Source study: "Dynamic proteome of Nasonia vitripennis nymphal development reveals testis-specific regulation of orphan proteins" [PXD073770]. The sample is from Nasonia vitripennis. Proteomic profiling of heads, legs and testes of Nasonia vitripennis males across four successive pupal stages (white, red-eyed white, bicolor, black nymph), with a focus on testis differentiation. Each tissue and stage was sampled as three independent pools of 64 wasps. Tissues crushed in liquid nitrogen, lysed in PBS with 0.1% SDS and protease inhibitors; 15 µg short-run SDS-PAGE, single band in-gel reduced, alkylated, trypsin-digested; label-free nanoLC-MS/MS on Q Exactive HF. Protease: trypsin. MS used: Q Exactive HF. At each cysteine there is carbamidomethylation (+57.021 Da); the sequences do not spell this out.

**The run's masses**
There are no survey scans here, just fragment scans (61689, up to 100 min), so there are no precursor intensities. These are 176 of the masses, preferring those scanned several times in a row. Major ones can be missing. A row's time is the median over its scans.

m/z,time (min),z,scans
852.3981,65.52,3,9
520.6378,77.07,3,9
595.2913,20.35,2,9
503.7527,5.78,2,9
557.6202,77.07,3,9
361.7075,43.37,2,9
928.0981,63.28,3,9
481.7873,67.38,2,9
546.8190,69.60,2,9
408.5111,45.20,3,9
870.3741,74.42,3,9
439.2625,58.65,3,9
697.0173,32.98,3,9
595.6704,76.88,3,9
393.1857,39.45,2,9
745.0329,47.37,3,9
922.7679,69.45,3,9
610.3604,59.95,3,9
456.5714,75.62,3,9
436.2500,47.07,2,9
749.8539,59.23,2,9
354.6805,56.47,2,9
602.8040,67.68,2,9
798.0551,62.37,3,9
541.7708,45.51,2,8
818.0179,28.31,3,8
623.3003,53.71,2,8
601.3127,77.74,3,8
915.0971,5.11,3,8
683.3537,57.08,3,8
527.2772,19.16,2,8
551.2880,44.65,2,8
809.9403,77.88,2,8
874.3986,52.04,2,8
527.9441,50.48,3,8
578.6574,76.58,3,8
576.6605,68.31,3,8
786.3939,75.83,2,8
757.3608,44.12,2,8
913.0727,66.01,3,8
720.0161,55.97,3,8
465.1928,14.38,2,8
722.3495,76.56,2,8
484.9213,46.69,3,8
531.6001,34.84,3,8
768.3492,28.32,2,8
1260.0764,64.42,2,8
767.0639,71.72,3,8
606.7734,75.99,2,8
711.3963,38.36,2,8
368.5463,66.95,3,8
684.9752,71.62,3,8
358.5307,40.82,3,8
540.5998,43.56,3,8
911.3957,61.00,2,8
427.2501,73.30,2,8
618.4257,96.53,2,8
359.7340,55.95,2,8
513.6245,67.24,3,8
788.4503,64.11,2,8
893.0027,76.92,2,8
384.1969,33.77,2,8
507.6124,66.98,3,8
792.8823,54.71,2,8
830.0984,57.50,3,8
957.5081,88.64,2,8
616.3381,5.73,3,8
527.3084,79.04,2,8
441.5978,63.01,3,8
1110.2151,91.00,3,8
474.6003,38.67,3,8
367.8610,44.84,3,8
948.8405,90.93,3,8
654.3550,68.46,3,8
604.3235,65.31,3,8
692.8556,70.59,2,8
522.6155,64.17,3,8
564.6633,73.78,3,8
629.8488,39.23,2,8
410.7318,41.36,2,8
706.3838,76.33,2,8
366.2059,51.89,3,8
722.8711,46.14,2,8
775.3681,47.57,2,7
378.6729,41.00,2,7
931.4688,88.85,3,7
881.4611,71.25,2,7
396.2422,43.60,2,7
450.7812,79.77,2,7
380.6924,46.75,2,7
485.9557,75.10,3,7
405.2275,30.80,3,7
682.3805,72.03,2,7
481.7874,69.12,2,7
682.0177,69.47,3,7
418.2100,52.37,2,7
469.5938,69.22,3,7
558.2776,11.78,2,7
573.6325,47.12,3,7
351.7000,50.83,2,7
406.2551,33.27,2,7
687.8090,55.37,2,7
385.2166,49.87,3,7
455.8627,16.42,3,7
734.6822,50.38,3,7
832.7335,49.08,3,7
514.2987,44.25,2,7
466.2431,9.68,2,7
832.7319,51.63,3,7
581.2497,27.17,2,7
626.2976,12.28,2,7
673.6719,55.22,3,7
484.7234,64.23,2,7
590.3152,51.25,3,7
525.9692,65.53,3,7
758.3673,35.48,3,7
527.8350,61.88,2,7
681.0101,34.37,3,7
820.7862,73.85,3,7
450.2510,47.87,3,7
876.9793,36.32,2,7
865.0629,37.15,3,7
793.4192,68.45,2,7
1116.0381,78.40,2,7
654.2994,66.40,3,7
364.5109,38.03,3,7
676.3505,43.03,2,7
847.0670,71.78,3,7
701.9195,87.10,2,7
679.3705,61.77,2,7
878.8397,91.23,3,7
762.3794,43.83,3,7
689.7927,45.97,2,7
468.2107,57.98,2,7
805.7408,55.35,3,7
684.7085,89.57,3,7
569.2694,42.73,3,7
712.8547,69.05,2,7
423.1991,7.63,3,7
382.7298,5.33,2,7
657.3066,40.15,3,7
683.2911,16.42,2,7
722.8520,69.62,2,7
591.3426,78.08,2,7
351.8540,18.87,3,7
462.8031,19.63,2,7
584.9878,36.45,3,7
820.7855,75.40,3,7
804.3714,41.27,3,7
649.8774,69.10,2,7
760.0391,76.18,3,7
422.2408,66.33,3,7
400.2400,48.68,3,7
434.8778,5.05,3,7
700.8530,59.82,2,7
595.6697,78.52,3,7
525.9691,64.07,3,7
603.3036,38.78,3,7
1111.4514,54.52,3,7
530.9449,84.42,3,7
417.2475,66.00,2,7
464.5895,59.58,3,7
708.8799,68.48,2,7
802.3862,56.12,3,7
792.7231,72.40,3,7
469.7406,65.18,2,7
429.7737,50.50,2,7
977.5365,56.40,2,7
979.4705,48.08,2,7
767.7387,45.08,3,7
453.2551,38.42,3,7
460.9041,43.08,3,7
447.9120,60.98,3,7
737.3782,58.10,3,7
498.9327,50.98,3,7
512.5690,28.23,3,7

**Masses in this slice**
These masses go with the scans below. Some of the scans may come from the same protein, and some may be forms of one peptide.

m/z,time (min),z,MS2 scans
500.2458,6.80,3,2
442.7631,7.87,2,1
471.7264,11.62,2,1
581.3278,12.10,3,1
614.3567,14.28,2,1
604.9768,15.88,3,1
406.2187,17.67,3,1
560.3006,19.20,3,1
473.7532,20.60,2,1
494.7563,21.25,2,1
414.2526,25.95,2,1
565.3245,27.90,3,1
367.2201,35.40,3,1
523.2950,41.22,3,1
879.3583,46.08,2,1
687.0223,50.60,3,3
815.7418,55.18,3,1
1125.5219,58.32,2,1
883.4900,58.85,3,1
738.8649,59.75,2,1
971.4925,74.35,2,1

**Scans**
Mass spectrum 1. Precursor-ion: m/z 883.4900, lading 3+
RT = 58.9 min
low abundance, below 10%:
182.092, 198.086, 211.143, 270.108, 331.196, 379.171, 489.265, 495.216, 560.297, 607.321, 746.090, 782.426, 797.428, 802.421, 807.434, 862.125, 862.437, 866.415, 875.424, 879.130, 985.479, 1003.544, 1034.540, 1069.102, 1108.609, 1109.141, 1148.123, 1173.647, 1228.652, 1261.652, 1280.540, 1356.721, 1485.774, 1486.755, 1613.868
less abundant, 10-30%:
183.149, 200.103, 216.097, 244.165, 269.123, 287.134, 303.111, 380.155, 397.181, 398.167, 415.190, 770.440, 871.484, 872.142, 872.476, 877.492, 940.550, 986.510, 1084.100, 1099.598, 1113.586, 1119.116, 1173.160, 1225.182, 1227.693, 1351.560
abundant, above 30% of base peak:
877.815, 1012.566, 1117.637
Peptide: QASQPLPSIIKEEKLDTPIASASPK (0.99)
Interpreted peaks: y2 +PK at 244.165 | y3 +S at 331.196 | y5 +SA at 489.265 | y6 +A at 560.297 | y8 +PI at 770.440 | y9 +T at 871.484 | y10 +D at 986.510 | y11 +L at 1099.598 | y12 +K at 1227.693 | y13 +E at 1356.721 | y14 +E at 1485.774 | y15 +K at 1613.868 | y15++ at 807.434 | y19++ at 1012.566 | y20++ +L at 1069.102 | y21++ +P at 1117.637 | y23++ +SQ at 1225.182 | b2 +QA at 200.103 | b3 +S at 287.134 | b4 +Q at 415.190 | y22-NH3++ at 1173.160 | b2-H2O at 182.092 | b3-H2O at 269.123 | b3-NH3 at 270.108 | b4-H2O at 397.181 | b4-NH3 at 398.167 | b5-NH3 at 495.216 | b6-H2O at 607.321 | precursor-H2O+++ at 877.492 | precursor-NH3+++ at 877.815 | PL-CO internal at 183.149 | SQ-H2O internal at 198.086 | PL internal at 211.143 | SQ internal at 216.097

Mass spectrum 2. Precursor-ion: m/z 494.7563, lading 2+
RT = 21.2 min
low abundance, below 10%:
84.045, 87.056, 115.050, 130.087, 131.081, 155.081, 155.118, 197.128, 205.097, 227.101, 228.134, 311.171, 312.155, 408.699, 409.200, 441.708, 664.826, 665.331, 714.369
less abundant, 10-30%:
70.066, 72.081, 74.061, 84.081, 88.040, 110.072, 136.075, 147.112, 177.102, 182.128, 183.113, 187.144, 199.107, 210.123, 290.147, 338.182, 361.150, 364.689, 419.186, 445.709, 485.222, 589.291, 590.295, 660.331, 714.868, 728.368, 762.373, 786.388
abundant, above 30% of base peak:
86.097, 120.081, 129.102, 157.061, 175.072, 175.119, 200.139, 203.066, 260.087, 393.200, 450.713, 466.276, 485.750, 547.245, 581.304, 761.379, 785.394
Peptide: QVTLQEDR (0.95)
Interpreted peaks: y1 +R at 175.119 | y2 +D at 290.147 | y3 +E at 419.186 | y4 +Q at 547.245 | y5 +L at 660.331 | y6 +T at 761.379 | b2 +QV at 228.134 | b2-H2O at 210.123 | b3-H2O at 311.171 | b3-NH3 at 312.155 | a2 at 200.139 | precursor-H2O++ at 485.750 | Imm-V at 72.081 | Imm-T at 74.061 | Imm-E-H2O at 84.045 | Imm-L/I at 86.097 | Imm-D at 88.040
Further peaks fit a co-eluting peptide: SDGFDKYR, 2+, precursor 494.23. Ions: b2 at 203.066 | b3 at 260.087 | y2 at 338.182 | y3 at 466.276 | y4 at 581.304 | y5 at 728.368 | y6 at 785.394

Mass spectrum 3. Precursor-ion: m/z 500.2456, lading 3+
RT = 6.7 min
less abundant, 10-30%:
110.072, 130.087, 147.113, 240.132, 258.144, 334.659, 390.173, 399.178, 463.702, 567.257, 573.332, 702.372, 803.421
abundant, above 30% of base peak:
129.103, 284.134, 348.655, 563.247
Peptide: TGRHDETEAQVQK (0.99)
Interpreted peaks: y1 +K at 147.113 | y5 at 573.332 | y6 +E at 702.372 | y7 +T at 803.421 | b5 at 567.257 | b5++ at 284.134 | b6++ +E at 348.655 | b7++ +T at 399.178 | b8++ +E at 463.702 | b10++ +AQ at 563.247 | y1-H2O at 129.103 | y1-NH3 at 130.087 | y2-NH3 at 258.144 | b7-H2O++ at 390.173 | Imm-H at 110.072

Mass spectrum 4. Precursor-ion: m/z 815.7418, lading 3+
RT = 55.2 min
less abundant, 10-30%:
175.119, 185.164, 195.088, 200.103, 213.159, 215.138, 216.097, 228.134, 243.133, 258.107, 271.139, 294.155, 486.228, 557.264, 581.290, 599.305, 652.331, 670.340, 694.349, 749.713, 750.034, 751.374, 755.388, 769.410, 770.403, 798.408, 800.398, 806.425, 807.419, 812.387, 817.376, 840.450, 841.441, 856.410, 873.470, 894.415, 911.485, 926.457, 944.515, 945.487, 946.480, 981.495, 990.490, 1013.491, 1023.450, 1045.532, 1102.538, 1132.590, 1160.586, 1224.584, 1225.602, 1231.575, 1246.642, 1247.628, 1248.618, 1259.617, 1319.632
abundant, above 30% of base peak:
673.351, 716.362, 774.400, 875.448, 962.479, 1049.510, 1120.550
Peptide: ELVQEAVAASQAQASSTTPSTSGPK (0.99)
Interpreted peaks: y7 at 673.351 | y8 +T at 774.400 | y9 +T at 875.448 | y10 +S at 962.479 | y11 +S at 1049.510 | y12 +A at 1120.550 | y13 +Q at 1248.618 | b2 +EL at 243.133 | b5 +VQE at 599.305 | b6 +A at 670.340 | b7 +V at 769.410 | b8 +A at 840.450 | b9 +A at 911.485 | y12-H2O at 1102.538 | y13-NH3 at 1231.575 | b5-H2O at 581.290 | b6-H2O at 652.331 | b10-NH3 at 981.495 | a2 at 215.138 | LV-CO internal at 185.164 | LV internal at 213.159 | SQ internal at 216.097 | VQ internal at 228.134 | QE internal at 258.107
Further peaks fit a co-eluting peptide: QAALNSTASELQQLR, 2+, precursor 815.43. Ions: y1 at 175.119 | b2 at 200.103 | b3 at 271.139 | y8 at 944.515 | y10 at 1132.590 | y11 at 1246.642

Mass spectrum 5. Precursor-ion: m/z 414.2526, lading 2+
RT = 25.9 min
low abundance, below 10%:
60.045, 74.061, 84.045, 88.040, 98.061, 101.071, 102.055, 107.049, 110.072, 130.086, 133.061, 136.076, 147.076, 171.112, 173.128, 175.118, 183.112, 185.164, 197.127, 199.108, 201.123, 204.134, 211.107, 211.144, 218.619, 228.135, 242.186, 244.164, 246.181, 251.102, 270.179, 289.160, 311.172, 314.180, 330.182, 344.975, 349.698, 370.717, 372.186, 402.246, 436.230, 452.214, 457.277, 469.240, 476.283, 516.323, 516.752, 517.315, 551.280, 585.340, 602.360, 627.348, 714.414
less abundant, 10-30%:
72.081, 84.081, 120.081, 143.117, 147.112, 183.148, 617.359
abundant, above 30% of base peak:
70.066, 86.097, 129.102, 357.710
Peptide: LPTGNVVK (0.95)
Interpreted peaks: y1 +K at 147.112 | y2 +V at 246.181 | y6 at 617.359 | y7 +P at 714.414 | y7++ at 357.710 | b2 +LP at 211.144 | y1-H2O at 129.102 | y1-NH3 at 130.086 | a2 at 183.148 | PT-CO internal at 171.112 | PT internal at 199.108 | TGNV internal at 372.186 | PTGNV internal at 469.240 | Imm-P at 70.066 | Imm-V at 72.081 | Imm-T at 74.061 | Imm-K-NH3 at 84.081 | Imm-L/I at 86.097

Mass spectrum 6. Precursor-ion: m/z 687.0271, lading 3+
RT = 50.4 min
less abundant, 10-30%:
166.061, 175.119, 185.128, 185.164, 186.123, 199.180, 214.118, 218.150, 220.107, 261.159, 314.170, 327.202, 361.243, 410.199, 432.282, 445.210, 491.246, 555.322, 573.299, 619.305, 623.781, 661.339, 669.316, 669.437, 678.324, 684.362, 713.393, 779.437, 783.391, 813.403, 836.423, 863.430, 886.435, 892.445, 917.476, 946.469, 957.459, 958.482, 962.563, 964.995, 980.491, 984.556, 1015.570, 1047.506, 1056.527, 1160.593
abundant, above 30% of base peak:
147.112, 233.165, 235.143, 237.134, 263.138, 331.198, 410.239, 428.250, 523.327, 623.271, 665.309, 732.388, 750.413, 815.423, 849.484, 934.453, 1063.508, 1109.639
Peptide: KPLDKGQNIEAMLQSADAK picked at isotope +2 (0.90); or KPLDKGQN(deam)IEAMLQSADAK picked at isotope +1 (0.05)
Interpreted peaks, assuming the first: y1 +K at 147.112 | y2 +A at 218.150 | y5 +SAD at 491.246 | y6 +Q at 619.305 | y7 +L at 732.388 | y8 +M at 863.430 | y10 +EA at 1063.508 | y18++ at 964.995 | b7-NH3 at 750.413

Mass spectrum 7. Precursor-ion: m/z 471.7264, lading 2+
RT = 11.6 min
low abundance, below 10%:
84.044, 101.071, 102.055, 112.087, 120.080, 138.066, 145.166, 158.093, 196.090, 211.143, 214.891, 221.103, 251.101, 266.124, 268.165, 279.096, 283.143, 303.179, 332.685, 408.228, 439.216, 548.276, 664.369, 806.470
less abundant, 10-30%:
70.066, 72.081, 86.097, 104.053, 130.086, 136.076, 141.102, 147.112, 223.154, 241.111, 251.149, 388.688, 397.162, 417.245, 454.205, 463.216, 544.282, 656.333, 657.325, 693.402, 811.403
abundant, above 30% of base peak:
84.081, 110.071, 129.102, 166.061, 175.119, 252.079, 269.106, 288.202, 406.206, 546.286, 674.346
Peptide: MHQEELR (0.99)
Interpreted peaks: y1 +R at 175.119 | y2 +L at 288.202 | y3 +E at 417.245 | y4 +E at 546.286 | y5 +Q at 674.346 | y6 +H at 811.403 | y6++ at 406.206 | b2 +MH at 269.106 | b3 +Q at 397.162 | y1-NH3 at 158.093 | y5-H2O at 656.333 | y5-NH3 at 657.325 | a2 at 241.111 | precursor-NH3++ at 463.216 | HQ internal at 266.124 | Imm-E-H2O at 84.044 | Imm-L/I at 86.097 | Imm-Q at 101.071 | Imm-E at 102.055 | Imm-M at 104.053 | Imm-H at 110.071 | Imm-R-NH3 at 112.087

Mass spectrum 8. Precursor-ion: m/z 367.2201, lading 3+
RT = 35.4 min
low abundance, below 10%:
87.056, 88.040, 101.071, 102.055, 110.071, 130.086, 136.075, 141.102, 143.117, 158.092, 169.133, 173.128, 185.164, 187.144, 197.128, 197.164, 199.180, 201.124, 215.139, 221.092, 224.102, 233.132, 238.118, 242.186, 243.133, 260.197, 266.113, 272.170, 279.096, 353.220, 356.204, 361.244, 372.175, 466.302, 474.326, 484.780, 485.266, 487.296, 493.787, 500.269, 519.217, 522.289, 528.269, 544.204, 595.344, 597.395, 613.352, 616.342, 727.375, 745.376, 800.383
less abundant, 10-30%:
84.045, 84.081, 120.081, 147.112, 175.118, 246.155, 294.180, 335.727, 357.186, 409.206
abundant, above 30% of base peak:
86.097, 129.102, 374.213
Peptide: LKIEELQAR (0.99)
Interpreted peaks: y1 +R at 175.118 | y2 +A at 246.155 | y3 +Q at 374.213 | y4 +L at 487.296 | y5 +E at 616.342 | y6 +E at 745.376 | y8++ +KI at 493.787 | b2 +LK at 242.186 | b5 +IEE at 613.352 | y1-NH3 at 158.092 | y3-H2O at 356.204 | y3-NH3 at 357.186 | y6-H2O at 727.375 | y8-H2O++ at 484.780 | y8-NH3++ at 485.266 | b3-H2O++ at 169.133 | b4-H2O at 466.302 | b5-H2O at 595.344 | IE-CO internal at 215.139 | IE internal at 243.133 | IEE internal at 372.175 | KIEE internal at 500.269 | Imm-E-H2O at 84.045 | Imm-K-NH3 at 84.081 | Imm-L/I at 86.097 | Imm-Q at 101.071 | Imm-E at 102.055

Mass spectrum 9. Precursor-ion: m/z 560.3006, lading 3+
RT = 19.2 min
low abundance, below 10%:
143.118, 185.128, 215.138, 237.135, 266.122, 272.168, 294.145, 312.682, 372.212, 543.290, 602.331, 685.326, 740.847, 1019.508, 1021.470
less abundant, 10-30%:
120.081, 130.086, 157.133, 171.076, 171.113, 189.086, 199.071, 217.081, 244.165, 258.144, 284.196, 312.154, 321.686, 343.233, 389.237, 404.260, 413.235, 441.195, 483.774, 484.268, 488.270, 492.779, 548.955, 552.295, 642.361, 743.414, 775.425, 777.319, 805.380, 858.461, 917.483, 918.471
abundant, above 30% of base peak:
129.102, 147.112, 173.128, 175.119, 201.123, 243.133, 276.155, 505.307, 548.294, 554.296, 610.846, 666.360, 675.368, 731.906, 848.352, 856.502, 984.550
Peptide: ESLEVHQLTHTTKR (0.99)
Interpreted peaks: y1 +R at 175.119 | y3 +TK at 404.260 | y4 +T at 505.307 | y5 +H at 642.361 | y5++ at 321.686 | y6 +T at 743.414 | y6++ at 372.212 | y7 +L at 856.502 | y8 +Q at 984.550 | y8++ at 492.779 | y10++ +VH at 610.846 | y11++ +E at 675.368 | y12++ +L at 731.906 | y13++ +S at 775.425 | b2 +ES at 217.081 | y5-H2O++ at 312.682 | y8-H2O++ at 483.774 | y8-NH3++ at 484.268 | y10-NH3++ at 602.331 | y11-H2O++ at 666.360 | b2-H2O at 199.071 | b3-H2O at 312.154 | b4-H2O at 441.195 | b7-H2O at 805.380 | b8-H2O at 918.471 | b9-H2O at 1019.508 | a2 at 189.086 | precursor-H2O+++ at 554.296 | SL-CO internal at 173.128 | SL internal at 201.123 | LT internal at 215.138 | VH internal at 237.135 | LE internal at 243.133 | HQ internal at 266.122

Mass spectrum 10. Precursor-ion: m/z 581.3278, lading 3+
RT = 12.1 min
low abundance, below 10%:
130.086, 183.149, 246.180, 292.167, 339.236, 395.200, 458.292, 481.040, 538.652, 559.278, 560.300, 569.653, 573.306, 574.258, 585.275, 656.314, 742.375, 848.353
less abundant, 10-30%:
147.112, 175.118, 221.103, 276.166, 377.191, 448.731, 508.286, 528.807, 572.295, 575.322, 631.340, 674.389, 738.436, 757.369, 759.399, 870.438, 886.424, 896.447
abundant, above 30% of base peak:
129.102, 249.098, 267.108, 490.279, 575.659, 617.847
Peptide: EHKIPLKHQAGEQVK (0.99)
Interpreted peaks: y1 +K at 147.112 | y2 +V at 246.180 | y5 +GEQ at 560.300 | y6 +A at 631.340 | y7 +Q at 759.399 | y8 +H at 896.447 | y8++ at 448.731 | y11++ +PLK at 617.847 | y12++ +I at 674.389 | y13++ +K at 738.436 | b2 +EH at 267.108 | b3 +K at 395.200 | b4 +I at 508.286 | y1-H2O at 129.102 | y1-NH3 at 130.086 | y7-NH3 at 742.375 | b2-H2O at 249.098 | b3-H2O at 377.191 | b4-H2O at 490.279 | precursor-H2O+++ at 575.322 | KIP internal at 339.236 | precursor-H2O+++ M+1 at 575.659

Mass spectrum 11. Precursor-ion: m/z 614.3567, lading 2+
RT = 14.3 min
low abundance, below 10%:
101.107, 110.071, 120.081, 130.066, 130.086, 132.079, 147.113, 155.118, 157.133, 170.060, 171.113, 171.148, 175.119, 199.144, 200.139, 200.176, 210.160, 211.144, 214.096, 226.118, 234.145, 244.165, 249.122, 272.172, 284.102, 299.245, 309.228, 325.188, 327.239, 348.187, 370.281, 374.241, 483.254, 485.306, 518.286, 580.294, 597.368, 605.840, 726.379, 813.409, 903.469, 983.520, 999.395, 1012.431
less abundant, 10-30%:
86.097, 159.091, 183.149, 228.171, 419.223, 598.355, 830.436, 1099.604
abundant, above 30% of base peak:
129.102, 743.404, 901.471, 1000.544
Peptide: KVVASPQVANSK (0.99)
Interpreted peaks: y1 +K at 147.113 | y2 +S at 234.145 | y3 +N at 348.187 | y4 +A at 419.223 | y7 +PQV at 743.404 | y8 +S at 830.436 | y9 +A at 901.471 | y10 +V at 1000.544 | y11 +V at 1099.604 | b2 +KV at 228.171 | b3 +V at 327.239 | b5 +AS at 485.306 | y1-H2O at 129.102 | y1-NH3 at 130.086 | y7-NH3 at 726.379 | y8-NH3 at 813.409 | y10-NH3 at 983.520 | b2-H2O at 210.160 | b2-NH3 at 211.144 | b3-H2O at 309.228 | a1 at 101.107 | a2 at 200.176 | a3 at 299.245 | precursor-NH3++ at 605.840 | VA internal at 171.113 | VV-CO internal at 171.148 | VV internal at 199.144 | PQ internal at 226.118 | PQV internal at 325.188

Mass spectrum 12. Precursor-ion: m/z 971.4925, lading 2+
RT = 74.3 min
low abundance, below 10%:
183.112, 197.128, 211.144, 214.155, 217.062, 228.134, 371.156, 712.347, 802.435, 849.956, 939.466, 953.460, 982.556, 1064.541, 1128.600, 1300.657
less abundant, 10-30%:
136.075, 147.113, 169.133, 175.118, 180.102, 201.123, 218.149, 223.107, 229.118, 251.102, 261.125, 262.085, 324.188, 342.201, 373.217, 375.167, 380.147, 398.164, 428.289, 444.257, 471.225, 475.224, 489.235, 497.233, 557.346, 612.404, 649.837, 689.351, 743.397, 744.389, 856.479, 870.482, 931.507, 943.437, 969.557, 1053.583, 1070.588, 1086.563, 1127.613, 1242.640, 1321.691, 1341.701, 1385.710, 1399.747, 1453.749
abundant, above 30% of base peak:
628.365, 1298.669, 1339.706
Peptide: EVIM(ox)NPDGTIIDPAELAK (0.99)
Interpreted peaks: y1 +K at 147.113 | y2 +A at 218.149 | y6 at 628.365 | y7 +D at 743.397 | y8 +I at 856.479 | y9 +I at 969.557 | y13 at 1339.706 | y14 +N at 1453.749 | b2 +EV at 229.118 | b3 +I at 342.201 | b4 +M(ox) at 489.235 | y10-NH3 at 1053.583 | y13-H2O at 1321.691 | b3-H2O at 324.188 | b4-H2O at 471.225 | a2 at 201.123 | IM(ox) internal at 261.125 | M(ox)N internal at 262.085 | PDGT internal at 371.156 | IM(ox)N internal at 375.167

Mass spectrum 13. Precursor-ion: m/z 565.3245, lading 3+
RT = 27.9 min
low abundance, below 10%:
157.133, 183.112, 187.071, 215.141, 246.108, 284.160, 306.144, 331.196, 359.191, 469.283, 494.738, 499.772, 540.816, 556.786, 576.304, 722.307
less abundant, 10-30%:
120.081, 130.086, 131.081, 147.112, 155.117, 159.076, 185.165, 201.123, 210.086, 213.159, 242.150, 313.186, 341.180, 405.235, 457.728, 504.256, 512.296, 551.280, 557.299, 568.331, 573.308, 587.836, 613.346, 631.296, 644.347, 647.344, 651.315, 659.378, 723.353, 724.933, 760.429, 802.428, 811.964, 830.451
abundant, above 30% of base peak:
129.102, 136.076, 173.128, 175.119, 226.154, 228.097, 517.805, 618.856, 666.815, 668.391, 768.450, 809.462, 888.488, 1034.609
Peptide: ASSIVTTPKPVTTVHR (0.99)
Interpreted peaks: y1 +R at 175.119 | y4 +TVH at 512.296 | y5 +T at 613.346 | y7 +PV at 809.462 | y7++ at 405.235 | y8++ +K at 469.283 | y9 +P at 1034.609 | y9++ at 517.805 | y10++ +T at 568.331 | y11++ +T at 618.856 | y12++ +V at 668.391 | y13++ +I at 724.933 | y14++ +S at 768.450 | y15++ +S at 811.964 | b2 +AS at 159.076 | b3 +S at 246.108 | b4 +I at 359.191 | b15++ at 760.429 | b3-H2O at 228.097 | b4-H2O at 341.180 | a2 at 131.081 | a4 at 331.196 | SI-CO internal at 173.128 | SI-H2O internal at 183.112 | IV-CO internal at 185.165 | SI internal at 201.123 | IV internal at 213.159 | PK internal at 226.154

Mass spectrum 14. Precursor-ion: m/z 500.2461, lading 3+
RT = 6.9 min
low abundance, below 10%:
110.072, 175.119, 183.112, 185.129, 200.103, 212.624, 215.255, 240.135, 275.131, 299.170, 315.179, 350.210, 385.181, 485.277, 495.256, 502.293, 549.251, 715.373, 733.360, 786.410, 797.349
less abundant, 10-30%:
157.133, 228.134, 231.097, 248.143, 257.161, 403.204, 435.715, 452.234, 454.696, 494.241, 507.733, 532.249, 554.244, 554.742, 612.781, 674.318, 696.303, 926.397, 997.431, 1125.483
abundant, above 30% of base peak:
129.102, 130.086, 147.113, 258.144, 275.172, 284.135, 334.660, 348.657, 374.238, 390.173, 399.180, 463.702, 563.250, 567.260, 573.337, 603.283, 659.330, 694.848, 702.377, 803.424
Same precursor as scan 3 and at about the same time. Recurring here: that scan's b6++, b7++, b8++, b10++, y1, y5, y6 and y7.
Peptide: TGRHDETEAQVQK (0.99)
Interpreted peaks: y1 +K at 147.113 | y2 +Q at 275.172 | y3 +V at 374.238 | y4 +Q at 502.293 | y5 +A at 573.337 | y6 +E at 702.377 | y7 +T at 803.424 | b3 +TGR at 315.179 | b4 +H at 452.234 | b5 +D at 567.260 | b5++ at 284.135 | b6 +E at 696.303 | b6++ at 348.657 | b7 +T at 797.349 | b7++ at 399.180 | b8 +E at 926.397 | b8++ at 463.702 | b9 +A at 997.431 | b10 +Q at 1125.483 | b10++ at 563.250 | b11++ +V at 612.781 | y1-H2O at 129.102 | y1-NH3 at 130.086 | y2-H2O at 257.161 | y2-NH3 at 258.144 | y4-NH3 at 485.277 | y7-NH3 at 786.410 | b5-H2O at 549.251 | b5-H2O++ at 275.131 | b7-H2O++ at 390.173 | b8-H2O++ at 454.696 | b10-H2O++ at 554.244 | b10-NH3++ at 554.742 | precursor-H2O+++ at 494.241 | AQ internal at 200.103 | QV internal at 228.134 | ET internal at 231.097 | AQV internal at 299.170 | Imm-H at 110.072

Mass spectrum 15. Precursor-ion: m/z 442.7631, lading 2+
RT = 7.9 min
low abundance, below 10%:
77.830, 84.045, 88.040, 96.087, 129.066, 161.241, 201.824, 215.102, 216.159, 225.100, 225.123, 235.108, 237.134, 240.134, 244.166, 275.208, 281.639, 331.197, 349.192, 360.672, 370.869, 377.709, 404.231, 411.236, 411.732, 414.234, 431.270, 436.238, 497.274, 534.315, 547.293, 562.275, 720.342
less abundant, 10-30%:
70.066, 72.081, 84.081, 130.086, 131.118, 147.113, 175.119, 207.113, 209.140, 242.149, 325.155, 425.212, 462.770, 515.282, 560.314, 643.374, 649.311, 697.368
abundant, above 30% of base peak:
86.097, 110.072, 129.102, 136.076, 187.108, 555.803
Peptide: LQKPSPSK (0.70)
Interpreted peaks: y1 +K at 147.113 | y3 +PS at 331.197 | y5 +PS at 515.282 | y6 +K at 643.374 | b2 +LQ at 242.149 | y1-H2O at 129.102 | y1-NH3 at 130.086 | y5-H2O at 497.274 | y7-NH3++ at 377.709 | b2-NH3 at 225.123 | Imm-P at 70.066 | Imm-Q-NH3 at 84.045 | Imm-K-NH3 at 84.081 | Imm-L/I at 86.097

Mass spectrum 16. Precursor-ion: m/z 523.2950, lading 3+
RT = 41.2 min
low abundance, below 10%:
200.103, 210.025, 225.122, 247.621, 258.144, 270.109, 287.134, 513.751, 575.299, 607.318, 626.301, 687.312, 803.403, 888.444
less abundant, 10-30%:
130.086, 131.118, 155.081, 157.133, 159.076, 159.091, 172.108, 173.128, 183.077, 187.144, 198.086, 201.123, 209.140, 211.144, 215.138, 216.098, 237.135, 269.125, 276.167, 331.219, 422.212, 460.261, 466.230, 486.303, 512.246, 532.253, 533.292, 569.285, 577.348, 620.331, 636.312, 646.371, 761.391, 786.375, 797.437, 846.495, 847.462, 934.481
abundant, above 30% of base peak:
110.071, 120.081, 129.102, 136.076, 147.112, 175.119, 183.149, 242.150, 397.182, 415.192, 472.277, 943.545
Compared with scan 1, this peptide measures about 1080.59 Da lighter. Shared peaks include that scan's b2, b3 and b4. Shifted by that mass, divided by the ion's charge: that scan's y12 to 147.112 (y1 here), y15 to 533.292 (y4 here), y19++ to 472.277 (y8++ here), y21++ to 577.348 (y10++ here).
Peptide: QASQPLPSIIKEEK (0.99)
Interpreted peaks: y1 +K at 147.112 | y4 +KEE at 533.292 | y5 +I at 646.371 | y7 +SI at 846.495 | y8 +P at 943.545 | y8++ at 472.277 | y10++ +PL at 577.348 | b2 +QA at 200.103 | b3 +S at 287.134 | b4 +Q at 415.192 | b5 +P at 512.246 | y1-H2O at 129.102 | y1-NH3 at 130.086 | y2-H2O at 258.144 | b2-NH3 at 183.077 | b3-H2O at 269.125 | b3-NH3 at 270.109 | b4-H2O at 397.182 | b6-H2O at 607.318 | a2 at 172.108

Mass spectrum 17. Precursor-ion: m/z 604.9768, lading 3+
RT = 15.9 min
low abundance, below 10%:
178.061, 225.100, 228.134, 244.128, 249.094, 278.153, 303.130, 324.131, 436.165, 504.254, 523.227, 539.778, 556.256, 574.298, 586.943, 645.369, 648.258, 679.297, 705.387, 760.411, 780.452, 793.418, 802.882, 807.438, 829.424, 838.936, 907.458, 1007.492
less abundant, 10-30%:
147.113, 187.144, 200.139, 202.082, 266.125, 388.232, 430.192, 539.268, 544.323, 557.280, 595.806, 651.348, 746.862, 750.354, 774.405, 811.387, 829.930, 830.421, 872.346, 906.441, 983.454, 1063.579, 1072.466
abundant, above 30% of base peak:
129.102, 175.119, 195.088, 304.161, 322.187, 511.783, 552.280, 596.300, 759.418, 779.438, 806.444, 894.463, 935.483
Peptide: HQAGEQVKETTQTVTR (0.90)
Interpreted peaks: y1 +R at 175.119 | y6 at 705.387 | y7 +T at 806.444 | y8 +E at 935.483 | y9 +K at 1063.579 | y14++ at 774.405 | b2 +HQ at 266.125 | b5 +AGE at 523.227 | b7 +QV at 750.354 | b9 +KE at 1007.492 | b9++ at 504.254 | y15-H2O++ at 829.424 | y15-NH3++ at 829.930 | b11-H2O++ at 596.300 | b15-NH3++ at 811.387
Further peaks fit a co-eluting peptide: GHEIAVHSISHNDDER, 3+, precursor 605.95. Ions: b2 at 195.088 | y2 at 304.161 | b3 at 324.131 | y5 at 648.258 | y7 at 872.346 | y9 at 1072.466

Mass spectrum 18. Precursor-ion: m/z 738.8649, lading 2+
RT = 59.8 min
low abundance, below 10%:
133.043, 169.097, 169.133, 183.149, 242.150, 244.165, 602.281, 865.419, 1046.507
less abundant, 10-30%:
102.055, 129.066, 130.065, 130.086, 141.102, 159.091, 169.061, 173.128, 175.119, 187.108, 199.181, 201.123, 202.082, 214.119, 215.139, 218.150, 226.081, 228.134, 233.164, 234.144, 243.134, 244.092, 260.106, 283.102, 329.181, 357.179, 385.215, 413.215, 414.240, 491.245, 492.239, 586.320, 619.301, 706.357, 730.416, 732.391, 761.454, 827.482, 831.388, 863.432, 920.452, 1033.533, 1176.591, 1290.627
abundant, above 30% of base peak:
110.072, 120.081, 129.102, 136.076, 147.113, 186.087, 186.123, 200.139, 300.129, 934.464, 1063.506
Peptide: GQNIEAMLQSADAK picked at isotope +1 (0.99)
Interpreted peaks: y1 +K at 147.113 | y2 +A at 218.150 | y5 +SAD at 491.245 | y6 +Q at 619.301 | y7 +L at 732.391 | y8 +M at 863.432 | y9 +A at 934.464 | y10 +E at 1063.506 | y11 +I at 1176.591 | y12 +N at 1290.627 | b2 +GQ at 186.087 | b3 +N at 300.129 | b4 +I at 413.215 | y1-H2O at 129.102 | y1-NH3 at 130.086 | y2-H2O at 200.139 | y2-NH3 at 201.123 | y6-NH3 at 602.281 | b2-NH3 at 169.061 | b3-NH3 at 283.102 | LQS internal at 329.181 | NIE internal at 357.179 | Imm-E at 102.055

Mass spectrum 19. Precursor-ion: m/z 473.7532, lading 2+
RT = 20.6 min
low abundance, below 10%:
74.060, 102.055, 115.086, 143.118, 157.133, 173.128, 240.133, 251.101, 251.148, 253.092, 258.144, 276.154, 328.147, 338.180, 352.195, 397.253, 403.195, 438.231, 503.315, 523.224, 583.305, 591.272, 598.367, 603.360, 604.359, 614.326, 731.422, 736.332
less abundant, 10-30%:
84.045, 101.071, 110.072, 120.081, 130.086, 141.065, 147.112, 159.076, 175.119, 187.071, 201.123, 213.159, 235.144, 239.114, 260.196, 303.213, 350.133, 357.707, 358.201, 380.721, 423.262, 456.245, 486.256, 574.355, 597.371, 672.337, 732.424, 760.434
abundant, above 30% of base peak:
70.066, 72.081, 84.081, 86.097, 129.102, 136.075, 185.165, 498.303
Peptide: ADYVTHIK (0.99)
Interpreted peaks: y1 +K at 147.112 | y2 +I at 260.196 | y3 +H at 397.253 | y4 +T at 498.303 | y5 +V at 597.371 | y6 +Y at 760.434 | y6++ at 380.721 | y7++ +D at 438.231 | b2 +AD at 187.071 | b3 +Y at 350.133 | y1-H2O at 129.102 | y1-NH3 at 130.086 | a2 at 159.076 | VT-CO internal at 173.128 | VT internal at 201.123 | TH internal at 239.114 | HI internal at 251.148 | VTH internal at 338.180 | THI internal at 352.195 | Imm-V at 72.081 | Imm-T at 74.060 | Imm-K-NH3 at 84.081 | Imm-L/I at 86.097 | Imm-H at 110.072 | Imm-Y at 136.075

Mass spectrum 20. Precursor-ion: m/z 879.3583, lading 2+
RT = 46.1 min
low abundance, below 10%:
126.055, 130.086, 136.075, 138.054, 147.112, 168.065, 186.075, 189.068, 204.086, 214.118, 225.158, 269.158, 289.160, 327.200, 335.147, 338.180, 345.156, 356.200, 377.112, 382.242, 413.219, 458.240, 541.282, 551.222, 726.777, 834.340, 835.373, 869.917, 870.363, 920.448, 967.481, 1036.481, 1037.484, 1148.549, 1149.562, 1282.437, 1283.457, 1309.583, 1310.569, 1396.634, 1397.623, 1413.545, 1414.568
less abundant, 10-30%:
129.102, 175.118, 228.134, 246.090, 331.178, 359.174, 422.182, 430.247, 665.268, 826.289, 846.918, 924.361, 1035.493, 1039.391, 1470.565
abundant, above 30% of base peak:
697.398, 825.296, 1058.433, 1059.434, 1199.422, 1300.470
Peptide: VGMGLTCDVCNESCR (0.99)
Interpreted peaks: y1 +R at 175.118 | y2 +C at 335.147 | y3 +S at 422.182 | y4 +E at 551.222 | y5 +N at 665.268 | y6 +C at 825.296 | y7 +V at 924.361 | y8 +D at 1039.391 | y9 +C at 1199.422 | y10 +T at 1300.470 | y11 +L at 1413.545 | y12 +G at 1470.565 | b4 at 345.156 | b5 +L at 458.240 | b8 +TCD at 834.340 | y10-H2O at 1282.437 | y10-NH3 at 1283.457 | y12-H2O++ at 726.777 | b6-H2O at 541.282 | a2 at 129.102 | a5 at 430.247 | precursor-H2O++ at 870.363 | GM internal at 189.068 | GMG internal at 246.090 | GMGL internal at 359.174 | TCD internal at 377.112

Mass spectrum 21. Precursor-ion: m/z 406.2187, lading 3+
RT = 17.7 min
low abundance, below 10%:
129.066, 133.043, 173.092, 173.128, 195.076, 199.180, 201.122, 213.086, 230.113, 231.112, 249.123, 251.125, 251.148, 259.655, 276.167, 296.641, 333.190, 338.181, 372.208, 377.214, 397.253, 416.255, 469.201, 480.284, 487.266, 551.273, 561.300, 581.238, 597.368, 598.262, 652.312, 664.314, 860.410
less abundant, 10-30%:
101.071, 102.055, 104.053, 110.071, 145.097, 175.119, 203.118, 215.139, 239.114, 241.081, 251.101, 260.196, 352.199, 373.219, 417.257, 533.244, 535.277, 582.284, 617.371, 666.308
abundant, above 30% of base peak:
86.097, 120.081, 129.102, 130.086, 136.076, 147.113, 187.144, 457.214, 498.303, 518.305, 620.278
Compared with scan 19, this peptide measures about 270.14 Da heavier. Recurring here: scan 19's y1, y2, y3, y4 and y5. Moved by the same mass: scan 19's b2 to 457.214 (b4 here), b3 to 620.278 (b5 here).
Peptide: NRADYVTHIK (0.99)
Interpreted peaks: y1 +K at 147.113 | y2 +I at 260.196 | y3 +H at 397.253 | y4 +T at 498.303 | y5 +V at 597.368 | b4 at 457.214 | b5 +Y at 620.278 | y1-H2O at 129.102 | y1-NH3 at 130.086 | y6-NH3++ at 372.208 | VTH internal at 338.181 | THI internal at 352.199 | Imm-L/I at 86.097 | Imm-H at 110.071 | Imm-Y at 136.076

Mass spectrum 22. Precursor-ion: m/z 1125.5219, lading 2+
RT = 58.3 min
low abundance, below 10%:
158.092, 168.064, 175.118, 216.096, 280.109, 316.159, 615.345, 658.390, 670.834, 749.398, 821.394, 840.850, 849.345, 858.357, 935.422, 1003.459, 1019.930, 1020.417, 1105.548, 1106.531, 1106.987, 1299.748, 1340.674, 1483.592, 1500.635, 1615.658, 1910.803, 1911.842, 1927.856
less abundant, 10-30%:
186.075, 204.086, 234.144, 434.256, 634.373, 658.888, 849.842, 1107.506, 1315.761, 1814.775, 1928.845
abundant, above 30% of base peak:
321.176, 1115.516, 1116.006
Peptide: QSIYDEEREYADDTVISSK picked at isotope +2 (0.90)
Interpreted peaks: y2 +SK at 234.144 | y3 +S at 321.176 | y4 +I at 434.256 | y6 +TV at 634.373 | y7 +D at 749.398 | y14++ at 821.394 | b2 +QS at 216.096 | b14++ at 858.357 | b15 +V at 1814.775 | b16 +I at 1927.856 | b8-H2O at 1003.459 | b14-H2O++ at 849.345 | b14-NH3++ at 849.842 | b16-NH3 at 1910.803 | precursor-H2O++ at 1115.516 | precursor-NH3++ at 1116.006 | b16 M+1 at 1928.845

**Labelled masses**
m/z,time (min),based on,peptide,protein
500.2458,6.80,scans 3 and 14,TGRHDETEAQVQK,Uncharacterized protein (A0A7M7QHZ9)
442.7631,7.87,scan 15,LQKPSPSK (uncertain),"Uncharacterized protein (A0A7M7QHZ9), if the peptide is right"
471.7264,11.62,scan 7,MHQEELR,Uncharacterized protein (A0A7M7QHZ9)
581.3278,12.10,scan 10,EHKIPLKHQAGEQVK,Uncharacterized protein (A0A7M7QHZ9)
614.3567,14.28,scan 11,KVVASPQVANSK,Uncharacterized protein (A0A7M7QHZ9)
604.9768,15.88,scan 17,HQAGEQVKETTQTVTR,Uncharacterized protein (A0A7M7QHZ9)
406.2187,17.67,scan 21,NRADYVTHIK,Uncharacterized protein (A0A7M7QHZ9)
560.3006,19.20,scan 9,ESLEVHQLTHTTKR,Uncharacterized protein (A0A7M7QHZ9)
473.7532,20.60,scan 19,ADYVTHIK,Uncharacterized protein (A0A7M7QHZ9)
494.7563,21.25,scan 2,QVTLQEDR,Uncharacterized protein (A0A7M7QHZ9)
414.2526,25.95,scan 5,LPTGNVVK,Uncharacterized protein (A0A7M7QHZ9)
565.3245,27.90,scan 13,ASSIVTTPKPVTTVHR,Uncharacterized protein (A0A7M7QHZ9)
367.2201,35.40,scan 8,LKIEELQAR,Uncharacterized protein (A0A7M7QHZ9)
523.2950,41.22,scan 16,QASQPLPSIIKEEK,Uncharacterized protein (A0A7M7QHZ9)
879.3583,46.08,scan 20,VGMGLTCDVCNESCR,Uncharacterized protein (A0A7M7QHZ9)
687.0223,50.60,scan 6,KPLDKGQNIEAMLQSADAK picked at isotope +2,Uncharacterized protein (A0A7M7QHZ9)
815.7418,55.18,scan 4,ELVQEAVAASQAQASSTTPSTSGPK,Uncharacterized protein (A0A7M7QHZ9)
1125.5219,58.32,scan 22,QSIYDEEREYADDTVISSK picked at isotope +2,Uncharacterized protein (A0A7M7QHZ9)
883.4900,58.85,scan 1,QASQPLPSIIKEEKLDTPIASASPK,Uncharacterized protein (A0A7M7QHZ9)
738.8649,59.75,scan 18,GQNIEAMLQSADAK picked at isotope +1,Uncharacterized protein (A0A7M7QHZ9)
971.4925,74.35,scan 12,EVIM(ox)NPDGTIIDPAELAK,Uncharacterized protein (A0A7M7QHZ9)

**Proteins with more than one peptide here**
- Scans 1, 2, 3, 4, 5, 6, 7, 8, 9, 10, 11, 12, 13, 14, 16, 17, 18, 19, 20, 21 and 22: 20 peptides of Uncharacterized protein (A0A7M7QHZ9). These scans cover residues 275-281, 408-446, 564-575, 588-600, 608-655, 685-709, 728-753, 759-777, 792-807, 816-823, 841-849 and 884-902 of its 1181 residues. Scan 15 may belong here too.